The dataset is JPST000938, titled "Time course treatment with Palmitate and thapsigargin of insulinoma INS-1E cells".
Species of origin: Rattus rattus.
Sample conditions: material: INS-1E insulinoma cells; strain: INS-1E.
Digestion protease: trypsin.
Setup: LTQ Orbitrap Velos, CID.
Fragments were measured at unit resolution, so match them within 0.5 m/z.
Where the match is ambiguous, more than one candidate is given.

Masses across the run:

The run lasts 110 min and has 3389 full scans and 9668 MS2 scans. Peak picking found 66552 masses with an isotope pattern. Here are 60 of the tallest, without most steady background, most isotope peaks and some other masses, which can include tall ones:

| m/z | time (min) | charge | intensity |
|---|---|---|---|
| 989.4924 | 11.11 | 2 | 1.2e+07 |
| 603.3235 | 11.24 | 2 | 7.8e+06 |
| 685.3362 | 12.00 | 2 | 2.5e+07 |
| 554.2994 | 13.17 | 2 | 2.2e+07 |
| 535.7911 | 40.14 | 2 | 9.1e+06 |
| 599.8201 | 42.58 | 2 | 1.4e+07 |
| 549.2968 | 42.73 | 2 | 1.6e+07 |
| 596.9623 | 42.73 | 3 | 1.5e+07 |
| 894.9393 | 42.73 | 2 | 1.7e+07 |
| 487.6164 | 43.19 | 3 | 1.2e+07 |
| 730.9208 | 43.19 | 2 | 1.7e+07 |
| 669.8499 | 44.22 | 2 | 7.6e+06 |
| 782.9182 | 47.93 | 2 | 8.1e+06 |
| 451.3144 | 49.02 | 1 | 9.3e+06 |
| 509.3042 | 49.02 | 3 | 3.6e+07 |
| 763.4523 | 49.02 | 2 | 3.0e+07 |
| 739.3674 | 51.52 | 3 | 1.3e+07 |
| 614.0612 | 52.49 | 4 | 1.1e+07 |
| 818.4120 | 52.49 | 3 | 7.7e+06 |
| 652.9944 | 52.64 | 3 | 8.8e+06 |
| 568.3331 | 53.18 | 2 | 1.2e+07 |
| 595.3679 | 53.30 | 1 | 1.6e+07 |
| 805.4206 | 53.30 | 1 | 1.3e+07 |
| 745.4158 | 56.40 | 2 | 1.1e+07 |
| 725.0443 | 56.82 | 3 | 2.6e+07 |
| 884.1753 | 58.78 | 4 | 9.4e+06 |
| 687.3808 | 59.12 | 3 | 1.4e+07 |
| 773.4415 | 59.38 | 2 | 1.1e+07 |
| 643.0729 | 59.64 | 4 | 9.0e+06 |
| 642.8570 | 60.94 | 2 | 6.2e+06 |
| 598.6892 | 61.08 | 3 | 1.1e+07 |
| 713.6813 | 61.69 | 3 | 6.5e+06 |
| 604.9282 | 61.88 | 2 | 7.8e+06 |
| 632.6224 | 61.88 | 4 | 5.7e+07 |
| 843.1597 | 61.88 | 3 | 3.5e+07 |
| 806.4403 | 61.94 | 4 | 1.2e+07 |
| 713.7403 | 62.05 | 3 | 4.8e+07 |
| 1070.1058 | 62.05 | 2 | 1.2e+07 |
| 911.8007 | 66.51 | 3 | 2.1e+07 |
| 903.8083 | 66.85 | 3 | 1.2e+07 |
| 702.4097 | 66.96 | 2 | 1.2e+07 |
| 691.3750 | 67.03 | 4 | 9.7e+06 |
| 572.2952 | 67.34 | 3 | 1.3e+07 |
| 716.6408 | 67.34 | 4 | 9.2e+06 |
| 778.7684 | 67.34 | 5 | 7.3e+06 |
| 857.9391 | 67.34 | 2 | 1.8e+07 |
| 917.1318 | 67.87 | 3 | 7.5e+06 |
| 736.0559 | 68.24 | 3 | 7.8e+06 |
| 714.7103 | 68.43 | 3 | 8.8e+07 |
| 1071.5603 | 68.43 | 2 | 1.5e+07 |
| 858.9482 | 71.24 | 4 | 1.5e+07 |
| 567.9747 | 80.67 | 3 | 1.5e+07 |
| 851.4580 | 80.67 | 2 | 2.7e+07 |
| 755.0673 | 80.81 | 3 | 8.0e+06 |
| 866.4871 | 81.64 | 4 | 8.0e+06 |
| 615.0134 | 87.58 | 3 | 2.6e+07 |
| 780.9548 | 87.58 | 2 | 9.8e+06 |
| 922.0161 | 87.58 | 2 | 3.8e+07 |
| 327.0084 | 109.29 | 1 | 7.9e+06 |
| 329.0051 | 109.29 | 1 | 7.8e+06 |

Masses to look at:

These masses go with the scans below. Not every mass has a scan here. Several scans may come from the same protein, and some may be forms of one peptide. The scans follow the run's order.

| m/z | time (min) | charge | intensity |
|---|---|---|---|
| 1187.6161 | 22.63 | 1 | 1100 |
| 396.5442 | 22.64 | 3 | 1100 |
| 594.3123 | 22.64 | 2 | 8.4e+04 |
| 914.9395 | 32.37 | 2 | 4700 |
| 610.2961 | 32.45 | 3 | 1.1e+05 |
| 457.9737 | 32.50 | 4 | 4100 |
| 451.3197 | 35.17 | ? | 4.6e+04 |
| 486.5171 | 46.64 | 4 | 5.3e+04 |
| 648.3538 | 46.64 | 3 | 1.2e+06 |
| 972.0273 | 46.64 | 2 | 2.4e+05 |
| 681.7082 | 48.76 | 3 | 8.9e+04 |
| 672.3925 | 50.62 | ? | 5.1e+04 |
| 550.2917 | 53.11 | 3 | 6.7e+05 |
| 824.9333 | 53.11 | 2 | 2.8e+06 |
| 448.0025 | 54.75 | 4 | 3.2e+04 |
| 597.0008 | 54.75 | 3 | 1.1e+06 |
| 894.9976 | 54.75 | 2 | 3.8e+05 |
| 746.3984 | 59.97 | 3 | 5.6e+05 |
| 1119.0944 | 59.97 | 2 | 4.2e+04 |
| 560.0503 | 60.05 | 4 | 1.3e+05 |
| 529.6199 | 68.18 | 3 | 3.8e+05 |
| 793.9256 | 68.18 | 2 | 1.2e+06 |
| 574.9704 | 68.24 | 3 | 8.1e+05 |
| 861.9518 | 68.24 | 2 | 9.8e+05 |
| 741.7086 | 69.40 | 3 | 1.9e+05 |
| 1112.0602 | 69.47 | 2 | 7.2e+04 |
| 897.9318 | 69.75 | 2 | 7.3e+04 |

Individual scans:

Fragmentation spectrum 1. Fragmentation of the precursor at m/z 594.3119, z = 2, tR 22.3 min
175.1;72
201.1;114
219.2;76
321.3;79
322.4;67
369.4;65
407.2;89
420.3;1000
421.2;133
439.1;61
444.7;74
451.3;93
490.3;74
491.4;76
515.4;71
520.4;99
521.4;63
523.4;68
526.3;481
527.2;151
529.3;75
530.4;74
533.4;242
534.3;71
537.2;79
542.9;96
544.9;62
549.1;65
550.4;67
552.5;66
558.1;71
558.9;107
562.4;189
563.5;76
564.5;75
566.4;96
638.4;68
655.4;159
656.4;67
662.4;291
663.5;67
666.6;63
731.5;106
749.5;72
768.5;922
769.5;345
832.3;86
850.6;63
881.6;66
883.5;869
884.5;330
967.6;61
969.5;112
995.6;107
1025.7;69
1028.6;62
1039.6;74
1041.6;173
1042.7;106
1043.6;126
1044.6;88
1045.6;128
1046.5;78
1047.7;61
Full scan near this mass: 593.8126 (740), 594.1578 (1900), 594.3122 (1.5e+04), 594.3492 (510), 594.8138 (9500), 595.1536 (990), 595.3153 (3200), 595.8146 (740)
Best hit: [+304.2054]-DIESTYR (confidence 0.99)
Identified fragments:
175.1,y1
321.3,y2-NH3
420.3,b1
439.1,y3
515.4,b2-H2O
526.3,y4
527.2,y4 iso1
533.4,b2
534.3,b2 iso1
638.4,y5-NH3
655.4,y5
656.4,y5 iso1
662.4,b3
663.5,b3 iso1
731.5,b4-H2O
749.5,b4
768.5,y6
769.5,y6 iso1
850.6,b5
995.6,b6-H2O

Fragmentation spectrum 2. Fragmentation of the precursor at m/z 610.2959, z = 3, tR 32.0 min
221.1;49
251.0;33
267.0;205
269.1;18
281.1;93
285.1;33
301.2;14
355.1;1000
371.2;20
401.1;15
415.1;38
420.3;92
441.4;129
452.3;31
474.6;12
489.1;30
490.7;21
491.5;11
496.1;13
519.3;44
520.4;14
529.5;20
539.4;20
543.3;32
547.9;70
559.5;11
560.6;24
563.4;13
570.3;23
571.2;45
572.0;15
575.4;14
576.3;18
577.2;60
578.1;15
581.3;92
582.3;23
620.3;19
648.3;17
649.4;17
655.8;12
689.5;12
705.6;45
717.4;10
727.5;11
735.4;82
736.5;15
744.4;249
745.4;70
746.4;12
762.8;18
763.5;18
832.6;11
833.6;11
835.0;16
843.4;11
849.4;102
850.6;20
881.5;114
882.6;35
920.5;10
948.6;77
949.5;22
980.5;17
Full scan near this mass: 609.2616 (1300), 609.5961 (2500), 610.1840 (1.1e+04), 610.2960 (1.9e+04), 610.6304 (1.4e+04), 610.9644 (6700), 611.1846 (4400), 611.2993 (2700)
Best hit: [+304.2054]-DVTN[+0.9840]NVHYENYR (confidence 0.95)
Identified fragments:
420.3,b1
441.4,y6++
452.3,y3
490.7,y7++
519.3,b2
520.4,b2 iso1
543.3,b7++
547.9,y8++
581.3,y4
582.3,y4 iso1
705.6,y11++
735.4,b4
736.5,b4 iso1
744.4,y5
745.4,y5 iso1
849.4,b5
850.6,b5 iso1
881.5,y6
882.6,y6 iso1
948.6,b6
949.5,b6 iso1

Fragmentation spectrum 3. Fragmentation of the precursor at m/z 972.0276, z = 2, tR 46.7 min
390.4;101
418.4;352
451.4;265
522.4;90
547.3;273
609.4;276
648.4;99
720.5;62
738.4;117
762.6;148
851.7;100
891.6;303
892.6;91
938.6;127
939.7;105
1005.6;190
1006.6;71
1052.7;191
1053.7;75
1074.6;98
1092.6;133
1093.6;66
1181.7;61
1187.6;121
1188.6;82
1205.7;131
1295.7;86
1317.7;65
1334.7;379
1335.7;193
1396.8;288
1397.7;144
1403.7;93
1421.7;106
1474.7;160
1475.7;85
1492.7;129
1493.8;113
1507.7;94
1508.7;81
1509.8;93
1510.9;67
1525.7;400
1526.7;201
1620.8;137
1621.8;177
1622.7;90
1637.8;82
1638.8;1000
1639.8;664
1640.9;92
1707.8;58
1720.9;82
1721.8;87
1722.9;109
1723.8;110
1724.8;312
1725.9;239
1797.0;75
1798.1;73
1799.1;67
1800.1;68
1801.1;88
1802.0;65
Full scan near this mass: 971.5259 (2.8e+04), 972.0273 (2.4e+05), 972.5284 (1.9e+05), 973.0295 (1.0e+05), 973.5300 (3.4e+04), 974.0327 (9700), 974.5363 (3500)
Best hit: [+304.2054]-IETNENSLESAK[+304.2054] (confidence 0.99)
Identified fragments:
390.4,a1
418.4,b1
451.4,y1
522.4,y2
547.3,b2
609.4,y3
648.4,b3
720.5,y4-H2O
738.4,y4
762.6,b4
851.7,y5
891.6,b5
892.6,b5 iso1
938.6,y6
1005.6,b6
1006.6,b6 iso1
1052.7,y7
1053.7,y7 iso1
1074.6,b7-H2O
1092.6,b7
1093.6,b7 iso1
1181.7,y8
1187.6,b8-H2O
1205.7,b8
1295.7,y9
1317.7,b9-NH3
1334.7,b9
1335.7,b9 iso1
1396.8,y10
1397.7,y10 iso1
1403.7,b10-H2O
1421.7,b10
1474.7,b11-H2O
1475.7,b11-H2O iso1
1492.7,b11
1493.8,b11 iso1
1507.7,y11-H2O
1525.7,y11
1526.7,y11 iso1

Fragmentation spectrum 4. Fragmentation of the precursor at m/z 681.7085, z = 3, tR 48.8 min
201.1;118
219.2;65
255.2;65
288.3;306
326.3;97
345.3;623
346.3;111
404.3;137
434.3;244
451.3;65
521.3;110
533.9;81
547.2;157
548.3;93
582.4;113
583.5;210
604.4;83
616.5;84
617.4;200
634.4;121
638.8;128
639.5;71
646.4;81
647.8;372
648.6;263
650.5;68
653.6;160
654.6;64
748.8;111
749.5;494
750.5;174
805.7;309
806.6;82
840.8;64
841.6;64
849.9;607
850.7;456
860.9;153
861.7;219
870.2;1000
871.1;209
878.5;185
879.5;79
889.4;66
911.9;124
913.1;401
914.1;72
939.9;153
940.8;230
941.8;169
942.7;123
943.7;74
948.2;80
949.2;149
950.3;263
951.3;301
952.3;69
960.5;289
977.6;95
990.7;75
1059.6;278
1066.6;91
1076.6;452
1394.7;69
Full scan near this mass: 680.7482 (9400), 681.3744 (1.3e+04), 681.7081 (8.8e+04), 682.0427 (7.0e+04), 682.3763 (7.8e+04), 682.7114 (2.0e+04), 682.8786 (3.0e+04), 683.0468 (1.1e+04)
Best hit: [+304.2054]-ESLDEVSK[+304.2054]SDLGR (confidence 0.99)
Identified fragments:
345.3,y3
434.3,b1
521.3,b2
533.9,y7++
547.2,y5
583.5,y8++
616.5,b3-H2O
634.4,b3
647.8,y9++
748.8,b8++
749.5,b4
750.5,b4 iso1
805.7,y12++
849.9,b10++
878.5,b5
879.5,b5 iso1
977.6,b6
1066.6,y7

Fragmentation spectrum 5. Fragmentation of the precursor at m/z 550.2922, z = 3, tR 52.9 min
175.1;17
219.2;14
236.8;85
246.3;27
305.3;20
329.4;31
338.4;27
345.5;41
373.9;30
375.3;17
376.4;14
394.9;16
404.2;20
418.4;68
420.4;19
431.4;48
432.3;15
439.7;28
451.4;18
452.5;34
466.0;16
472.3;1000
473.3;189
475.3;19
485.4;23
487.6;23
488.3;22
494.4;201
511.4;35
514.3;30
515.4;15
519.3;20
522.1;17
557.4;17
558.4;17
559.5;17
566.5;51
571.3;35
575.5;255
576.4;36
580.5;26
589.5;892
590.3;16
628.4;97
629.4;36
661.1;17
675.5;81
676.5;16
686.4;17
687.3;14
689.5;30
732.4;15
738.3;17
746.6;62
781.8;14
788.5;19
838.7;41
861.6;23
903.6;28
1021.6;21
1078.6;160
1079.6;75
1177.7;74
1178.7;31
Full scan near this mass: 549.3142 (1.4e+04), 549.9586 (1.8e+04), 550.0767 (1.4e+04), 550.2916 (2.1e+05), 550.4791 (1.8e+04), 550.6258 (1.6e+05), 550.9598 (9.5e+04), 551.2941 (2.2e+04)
Best hit: [+304.2054]-LGTVADC[+57.0215]GVPEAR (confidence 0.99)
Identified fragments:
236.8,y4++
246.3,y2
418.4,b1
431.4,b6++
452.5,y8++
472.3,y4
473.3,y4 iso1
511.4,b7++
571.3,y5
580.5,b9-H2O++
589.5,b9++
628.4,y6
629.4,y6 iso1
675.5,b4
676.5,b4 iso1
746.6,b5
861.6,b6
903.6,y8
1021.6,b7
1078.6,b8
1079.6,b8 iso1
1177.7,b9
1178.7,b9 iso1

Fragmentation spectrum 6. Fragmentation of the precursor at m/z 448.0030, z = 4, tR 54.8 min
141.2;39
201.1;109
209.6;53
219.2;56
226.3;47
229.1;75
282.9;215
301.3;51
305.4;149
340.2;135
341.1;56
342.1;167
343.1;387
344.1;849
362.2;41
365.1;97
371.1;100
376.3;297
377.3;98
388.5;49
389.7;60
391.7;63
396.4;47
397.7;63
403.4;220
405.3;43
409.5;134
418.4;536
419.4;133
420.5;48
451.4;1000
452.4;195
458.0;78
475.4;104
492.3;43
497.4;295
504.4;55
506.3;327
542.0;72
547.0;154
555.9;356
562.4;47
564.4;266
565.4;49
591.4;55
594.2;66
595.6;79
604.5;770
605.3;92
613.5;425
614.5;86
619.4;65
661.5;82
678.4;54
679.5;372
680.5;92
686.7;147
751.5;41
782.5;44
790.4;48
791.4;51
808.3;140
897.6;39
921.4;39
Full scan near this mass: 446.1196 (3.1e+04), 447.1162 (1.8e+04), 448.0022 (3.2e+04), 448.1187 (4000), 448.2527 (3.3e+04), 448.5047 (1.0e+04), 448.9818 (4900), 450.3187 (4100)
Best hit: [+304.2054]-IGSGYDNVDIK[+304.2054] (confidence 0.99)
Identified fragments:
226.3,y1++
282.9,y2++
340.2,y3++
418.4,b1
419.4,b1 iso1
451.4,y1
452.4,y1 iso1
475.4,b2
497.4,b7-H2O++
504.4,y6++
506.3,b7++
547.0,b8-H2O++
555.9,b8++
562.4,b3
564.4,y2
565.4,y2 iso1
591.4,a4
604.5,b9-H2O++
613.5,b9++
619.4,b4
679.5,y3
680.5,y3 iso1
686.7,y10++
782.5,b5
897.6,b6

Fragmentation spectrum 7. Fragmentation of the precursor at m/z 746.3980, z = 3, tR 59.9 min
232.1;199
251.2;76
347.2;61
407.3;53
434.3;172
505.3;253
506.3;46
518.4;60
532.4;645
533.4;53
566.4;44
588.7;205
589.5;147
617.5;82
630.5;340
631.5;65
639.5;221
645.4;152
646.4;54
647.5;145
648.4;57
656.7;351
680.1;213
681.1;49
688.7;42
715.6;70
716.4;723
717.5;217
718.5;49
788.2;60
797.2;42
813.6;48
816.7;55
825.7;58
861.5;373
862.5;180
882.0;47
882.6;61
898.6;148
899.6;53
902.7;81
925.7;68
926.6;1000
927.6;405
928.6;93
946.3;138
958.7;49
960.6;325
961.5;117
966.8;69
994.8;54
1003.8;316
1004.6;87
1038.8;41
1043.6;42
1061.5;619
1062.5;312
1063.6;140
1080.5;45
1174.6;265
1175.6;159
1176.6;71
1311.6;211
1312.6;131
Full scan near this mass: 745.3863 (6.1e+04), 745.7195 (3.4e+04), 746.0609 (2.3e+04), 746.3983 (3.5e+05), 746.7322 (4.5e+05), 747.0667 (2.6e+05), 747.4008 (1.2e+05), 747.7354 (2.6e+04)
Best hit: [+304.2054]-EAPNPIHLTVDTGLQN[+0.9840]GR (confidence 0.98)
Identified fragments:
232.1,y2
347.2,y3
434.3,b1
505.3,b2
506.3,b2 iso1
532.4,b7++
630.5,b9-H2O++
639.5,b9++
645.4,y6
646.4,y6 iso1
647.5,y12-H2O++
656.7,y12++
680.1,b10-H2O++
716.4,b4
717.5,b4 iso1
788.2,b12-H2O++
797.2,b12++
813.6,b5
825.7,b13++
861.5,y8
862.5,y8 iso1
882.0,b14++
898.6,a6
902.7,y17++
926.6,b6
927.6,b6 iso1
946.3,b15++
960.6,y9
961.5,y9 iso1
1003.8,b16++
1043.6,y10-H2O
1061.5,y10
1062.5,y10 iso1
1174.6,y11
1175.6,y11 iso1
1311.6,y12
1312.6,y12 iso1

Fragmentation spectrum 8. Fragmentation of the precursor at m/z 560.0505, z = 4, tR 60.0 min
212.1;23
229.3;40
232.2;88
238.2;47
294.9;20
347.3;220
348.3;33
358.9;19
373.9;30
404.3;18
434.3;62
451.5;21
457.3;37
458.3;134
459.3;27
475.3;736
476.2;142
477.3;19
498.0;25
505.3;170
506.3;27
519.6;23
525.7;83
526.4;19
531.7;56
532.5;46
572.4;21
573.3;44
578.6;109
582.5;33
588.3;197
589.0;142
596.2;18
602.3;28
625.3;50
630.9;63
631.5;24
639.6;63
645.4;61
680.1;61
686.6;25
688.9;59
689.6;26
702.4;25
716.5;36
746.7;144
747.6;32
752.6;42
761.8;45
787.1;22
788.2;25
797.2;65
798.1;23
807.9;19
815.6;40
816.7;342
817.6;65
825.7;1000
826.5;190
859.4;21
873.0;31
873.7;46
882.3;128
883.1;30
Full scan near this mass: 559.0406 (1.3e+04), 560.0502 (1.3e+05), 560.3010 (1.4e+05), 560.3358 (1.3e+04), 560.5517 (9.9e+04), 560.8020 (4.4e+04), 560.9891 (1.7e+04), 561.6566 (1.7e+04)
Same neutral mass as scan 7, at another charge and at about the same time. The peaks in common include scan 7's b1, b2, b4, b13++, b14++, y2, y3 and y6.
Best hit: [+304.2054]-EAPNPIHLTVDTGLQN[+0.9840]GR (confidence 0.98)
Identified fragments:
232.2,y2
347.3,y3
434.3,b1
457.3,y4-H2O
458.3,y4-NH3
459.3,y4-NH3 iso1
475.3,y4
476.2,y4 iso1
505.3,b2
506.3,b2 iso1
578.6,y16+++
588.3,y5
589.0,b8++
645.4,y6
716.5,b4
746.7,b11++
816.7,b13-H2O++
825.7,b13++
882.3,b14++

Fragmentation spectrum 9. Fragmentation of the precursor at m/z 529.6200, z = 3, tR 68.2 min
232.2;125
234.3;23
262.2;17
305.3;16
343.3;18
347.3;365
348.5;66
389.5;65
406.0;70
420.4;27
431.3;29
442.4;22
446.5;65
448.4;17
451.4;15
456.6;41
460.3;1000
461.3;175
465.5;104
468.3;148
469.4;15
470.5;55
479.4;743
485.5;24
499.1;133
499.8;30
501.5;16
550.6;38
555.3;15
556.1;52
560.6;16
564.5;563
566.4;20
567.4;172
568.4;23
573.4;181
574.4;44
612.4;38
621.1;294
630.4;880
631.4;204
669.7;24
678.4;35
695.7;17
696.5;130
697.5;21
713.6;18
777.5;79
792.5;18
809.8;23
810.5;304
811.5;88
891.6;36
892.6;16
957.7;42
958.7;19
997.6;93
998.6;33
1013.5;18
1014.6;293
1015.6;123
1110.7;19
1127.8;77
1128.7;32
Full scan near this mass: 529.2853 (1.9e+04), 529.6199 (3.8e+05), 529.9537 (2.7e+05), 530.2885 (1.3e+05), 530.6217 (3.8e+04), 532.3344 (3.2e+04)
Best hit: [+304.2054]-YVENFGLIDGR (confidence 0.99)
Identified fragments:
232.2,y2
347.3,y3
389.5,y7++
442.4,y4-H2O
446.5,y8++
460.3,y4
461.3,y4 iso1
468.3,b1
469.4,b1 iso1
470.5,b5-H2O++
479.4,b5++
499.1,b6-H2O++
564.5,b7++
567.4,b2
568.4,b2 iso1
573.4,y5
574.4,y5 iso1
621.1,b8++
630.4,y6
631.4,y6 iso1
696.5,b3
697.5,b3 iso1
777.5,y7
810.5,b4
811.5,b4 iso1
891.6,y8
892.6,y8 iso1
957.7,b5
958.7,b5 iso1
997.6,b6-NH3
998.6,b6-NH3 iso1
1014.6,b6
1015.6,b6 iso1
1127.8,b7
1128.7,b7 iso1

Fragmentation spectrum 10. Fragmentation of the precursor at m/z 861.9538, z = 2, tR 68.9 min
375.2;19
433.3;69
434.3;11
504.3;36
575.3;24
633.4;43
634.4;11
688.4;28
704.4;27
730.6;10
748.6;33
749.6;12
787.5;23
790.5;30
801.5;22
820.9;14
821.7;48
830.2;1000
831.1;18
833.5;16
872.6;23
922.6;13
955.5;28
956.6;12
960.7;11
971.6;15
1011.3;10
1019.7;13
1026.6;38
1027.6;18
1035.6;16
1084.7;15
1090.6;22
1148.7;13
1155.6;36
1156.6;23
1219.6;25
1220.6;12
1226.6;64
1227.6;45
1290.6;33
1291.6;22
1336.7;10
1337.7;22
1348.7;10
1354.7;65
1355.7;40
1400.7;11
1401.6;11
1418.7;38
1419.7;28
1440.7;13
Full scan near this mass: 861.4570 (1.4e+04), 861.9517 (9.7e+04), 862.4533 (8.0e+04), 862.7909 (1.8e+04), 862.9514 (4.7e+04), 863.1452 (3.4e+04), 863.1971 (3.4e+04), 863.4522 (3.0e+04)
Best hit: [+304.2054]-QAEAM[+15.9949]ALLAEAER (confidence 0.99)
Identified fragments:
375.2,y3
433.3,b1
434.3,b1 iso1
575.3,y5
633.4,b3
634.4,b3 iso1
688.4,y6
704.4,b4
801.5,y7
872.6,y8
1035.6,b7
1090.6,y10
1290.6,y12
1291.6,y12 iso1
1348.7,b10

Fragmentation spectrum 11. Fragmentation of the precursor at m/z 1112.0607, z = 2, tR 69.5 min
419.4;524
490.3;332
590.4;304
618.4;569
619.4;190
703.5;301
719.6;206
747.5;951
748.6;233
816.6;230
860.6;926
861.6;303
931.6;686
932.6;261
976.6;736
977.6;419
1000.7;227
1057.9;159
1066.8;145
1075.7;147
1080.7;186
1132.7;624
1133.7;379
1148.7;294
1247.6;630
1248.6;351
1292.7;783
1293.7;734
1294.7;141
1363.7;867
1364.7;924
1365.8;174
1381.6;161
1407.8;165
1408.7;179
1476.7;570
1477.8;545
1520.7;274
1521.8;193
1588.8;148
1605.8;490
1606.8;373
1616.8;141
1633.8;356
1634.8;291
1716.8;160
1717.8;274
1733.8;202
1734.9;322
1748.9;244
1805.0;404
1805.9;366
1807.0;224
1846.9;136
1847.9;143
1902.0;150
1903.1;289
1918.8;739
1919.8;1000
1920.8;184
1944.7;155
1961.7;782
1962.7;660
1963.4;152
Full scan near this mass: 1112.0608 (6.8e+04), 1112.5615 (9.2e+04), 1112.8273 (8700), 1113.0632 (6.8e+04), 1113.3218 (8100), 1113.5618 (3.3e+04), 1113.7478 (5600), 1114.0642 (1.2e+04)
Best hit: [+304.2054]-NAQELAC[+57.0215]GVC[+57.0215]LLNVDSR (confidence 0.99)
Identified fragments:
419.4,b1
490.3,b2
590.4,y5 or a3
618.4,b3
619.4,b3 iso1
703.5,y6
719.6,a4
747.5,b4
748.6,b4 iso1
816.6,y7
860.6,b5
861.6,b5 iso1
931.6,b6
932.6,b6 iso1
976.6,y8
977.6,y8 iso1
1075.7,y9
1132.7,y10
1133.7,y10 iso1
1148.7,b8
1247.6,b9
1248.6,b9 iso1
1292.7,y11
1293.7,y11 iso1
1363.7,y12
1364.7,y12 iso1
1407.8,b10
1408.7,b10 iso1
1476.7,y13
1477.8,y13 iso1
1520.7,b11
1521.8,b11 iso1
1588.8,y14-NH3
1605.8,y14
1606.8,y14 iso1
1616.8,b12-NH3
1633.8,b12
1634.8,b12 iso1
1716.8,y15-NH3
1733.8,y15
1805.0,y16
1805.9,y16 iso1
1846.9,b14
1847.9,b14 iso1

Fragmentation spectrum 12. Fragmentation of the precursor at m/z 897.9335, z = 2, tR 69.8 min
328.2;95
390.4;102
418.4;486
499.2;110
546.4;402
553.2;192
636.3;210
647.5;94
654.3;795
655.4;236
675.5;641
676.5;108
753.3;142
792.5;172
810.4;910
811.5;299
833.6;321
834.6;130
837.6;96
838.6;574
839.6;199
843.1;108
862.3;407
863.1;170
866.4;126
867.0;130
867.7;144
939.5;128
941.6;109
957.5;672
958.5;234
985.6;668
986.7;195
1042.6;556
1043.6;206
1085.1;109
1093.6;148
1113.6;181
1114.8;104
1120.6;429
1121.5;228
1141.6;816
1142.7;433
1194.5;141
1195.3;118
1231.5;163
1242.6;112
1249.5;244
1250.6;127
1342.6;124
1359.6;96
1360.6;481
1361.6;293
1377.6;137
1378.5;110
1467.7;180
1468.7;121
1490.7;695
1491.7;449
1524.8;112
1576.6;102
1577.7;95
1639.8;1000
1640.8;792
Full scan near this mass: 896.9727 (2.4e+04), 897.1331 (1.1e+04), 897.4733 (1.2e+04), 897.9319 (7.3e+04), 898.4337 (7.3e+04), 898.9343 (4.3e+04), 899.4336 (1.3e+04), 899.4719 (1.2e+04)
Best hit: [+304.2054]-LQEYFGVTD[-18.0106]GAGDH (confidence 0.75) or [+304.2054]-LQEYFGVT[-18.0106]DGAGDH (confidence 0.05)
Too few site-determining ions to place the modification firmly.
Identified fragments (best match):
328.2,y3
390.4,a1
418.4,b1
546.4,b2
553.2,y6
636.3,y7-H2O
647.5,a3
654.3,y7
655.4,y7 iso1
675.5,b3
676.5,b3 iso1
753.3,y8
792.5,y9-H2O
810.4,y9
811.5,y9 iso1
838.6,b4
839.6,b4 iso1
939.5,y10-H2O
957.5,y10
958.5,y10 iso1
985.6,b5
986.7,b5 iso1
1042.6,b6
1043.6,b6 iso1
1120.6,y11
1121.5,y11 iso1
1141.6,b7
1142.7,b7 iso1
1231.5,y12-H2O
1242.6,b8
1249.5,y12
1250.6,y12 iso1
1359.6,y13-H2O
1360.6,y13-NH3
1361.6,y13-NH3 iso1
1377.6,y13
1378.5,y13 iso1
1467.7,b11
1468.7,b11 iso1
1524.8,b12
1639.8,b13
1640.8,b13 iso1

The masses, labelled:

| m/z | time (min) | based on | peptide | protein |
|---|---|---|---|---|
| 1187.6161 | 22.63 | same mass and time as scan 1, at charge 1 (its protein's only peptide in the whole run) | [+304.2054]-DIESTYR | Clk4 (rests on one peptide) |
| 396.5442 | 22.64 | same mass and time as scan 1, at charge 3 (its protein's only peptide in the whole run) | [+304.2054]-DIESTYR | Clk4 (rests on one peptide) |
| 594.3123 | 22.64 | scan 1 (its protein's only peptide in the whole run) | [+304.2054]-DIESTYR | Clk4 (rests on one peptide) |
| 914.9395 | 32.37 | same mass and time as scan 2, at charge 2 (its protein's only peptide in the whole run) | [+304.2054]-DVTN[+0.9840]NVHYENYR | Septin7 (rests on one peptide) |
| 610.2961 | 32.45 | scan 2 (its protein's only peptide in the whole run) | [+304.2054]-DVTN[+0.9840]NVHYENYR | Septin7 (rests on one peptide) |
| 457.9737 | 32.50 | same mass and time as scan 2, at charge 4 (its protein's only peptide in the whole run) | [+304.2054]-DVTN[+0.9840]NVHYENYR | Septin7 (rests on one peptide) |
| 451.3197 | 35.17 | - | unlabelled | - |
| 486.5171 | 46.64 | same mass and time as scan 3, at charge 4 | [+304.2054]-IETNENSLESAK[+304.2054] | Ckap4 |
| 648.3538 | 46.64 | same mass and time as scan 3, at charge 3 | [+304.2054]-IETNENSLESAK[+304.2054] | Ckap4 |
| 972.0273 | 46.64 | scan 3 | [+304.2054]-IETNENSLESAK[+304.2054] | Ckap4 |
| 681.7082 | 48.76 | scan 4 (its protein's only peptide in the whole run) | [+304.2054]-ESLDEVSK[+304.2054]SDLGR | Timm44 (rests on one peptide) |
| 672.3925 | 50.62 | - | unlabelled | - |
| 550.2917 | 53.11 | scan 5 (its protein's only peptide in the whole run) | [+304.2054]-LGTVADC[+57.0215]GVPEAR | Aldh5a1 (rests on one peptide) |
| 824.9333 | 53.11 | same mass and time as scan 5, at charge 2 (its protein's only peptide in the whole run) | [+304.2054]-LGTVADC[+57.0215]GVPEAR | Aldh5a1 (rests on one peptide) |
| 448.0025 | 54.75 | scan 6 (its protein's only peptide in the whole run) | [+304.2054]-IGSGYDNVDIK[+304.2054] | Ctbp2 (rests on one peptide) |
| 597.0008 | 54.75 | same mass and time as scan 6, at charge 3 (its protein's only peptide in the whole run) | [+304.2054]-IGSGYDNVDIK[+304.2054] | Ctbp2 (rests on one peptide) |
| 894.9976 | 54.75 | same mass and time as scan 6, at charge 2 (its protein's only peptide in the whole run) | [+304.2054]-IGSGYDNVDIK[+304.2054] | Ctbp2 (rests on one peptide) |
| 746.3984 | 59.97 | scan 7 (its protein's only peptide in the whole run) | [+304.2054]-EAPNPIHLTVDTGLQN[+0.9840]GR | Eif3f (rests on one peptide) |
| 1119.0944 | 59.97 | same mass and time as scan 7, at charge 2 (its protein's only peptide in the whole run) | [+304.2054]-EAPNPIHLTVDTGLQN[+0.9840]GR | Eif3f (rests on one peptide) |
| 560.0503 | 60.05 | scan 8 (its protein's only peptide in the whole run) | [+304.2054]-EAPNPIHLTVDTGLQN[+0.9840]GR | Eif3f (rests on one peptide) |
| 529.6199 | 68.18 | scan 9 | [+304.2054]-YVENFGLIDGR | Spcs2 |
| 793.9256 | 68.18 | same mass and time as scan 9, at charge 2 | [+304.2054]-YVENFGLIDGR | Spcs2 |
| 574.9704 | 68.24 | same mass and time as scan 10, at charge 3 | [+304.2054]-QAEAM[+15.9949]ALLAEAER | Napa |
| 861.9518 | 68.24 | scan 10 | [+304.2054]-QAEAM[+15.9949]ALLAEAER | Napa |
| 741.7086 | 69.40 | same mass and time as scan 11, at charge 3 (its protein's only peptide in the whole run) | [+304.2054]-NAQELAC[+57.0215]GVC[+57.0215]LLNVDSR | Synrg (rests on one peptide) |
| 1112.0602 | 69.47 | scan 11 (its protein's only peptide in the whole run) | [+304.2054]-NAQELAC[+57.0215]GVC[+57.0215]LLNVDSR | Synrg (rests on one peptide) |
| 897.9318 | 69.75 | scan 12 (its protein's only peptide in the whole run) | [+304.2054]-LQEYFGVTD[-18.0106]GAGDH (uncertain) | Itpa, if the peptide is right (rests on one peptide) |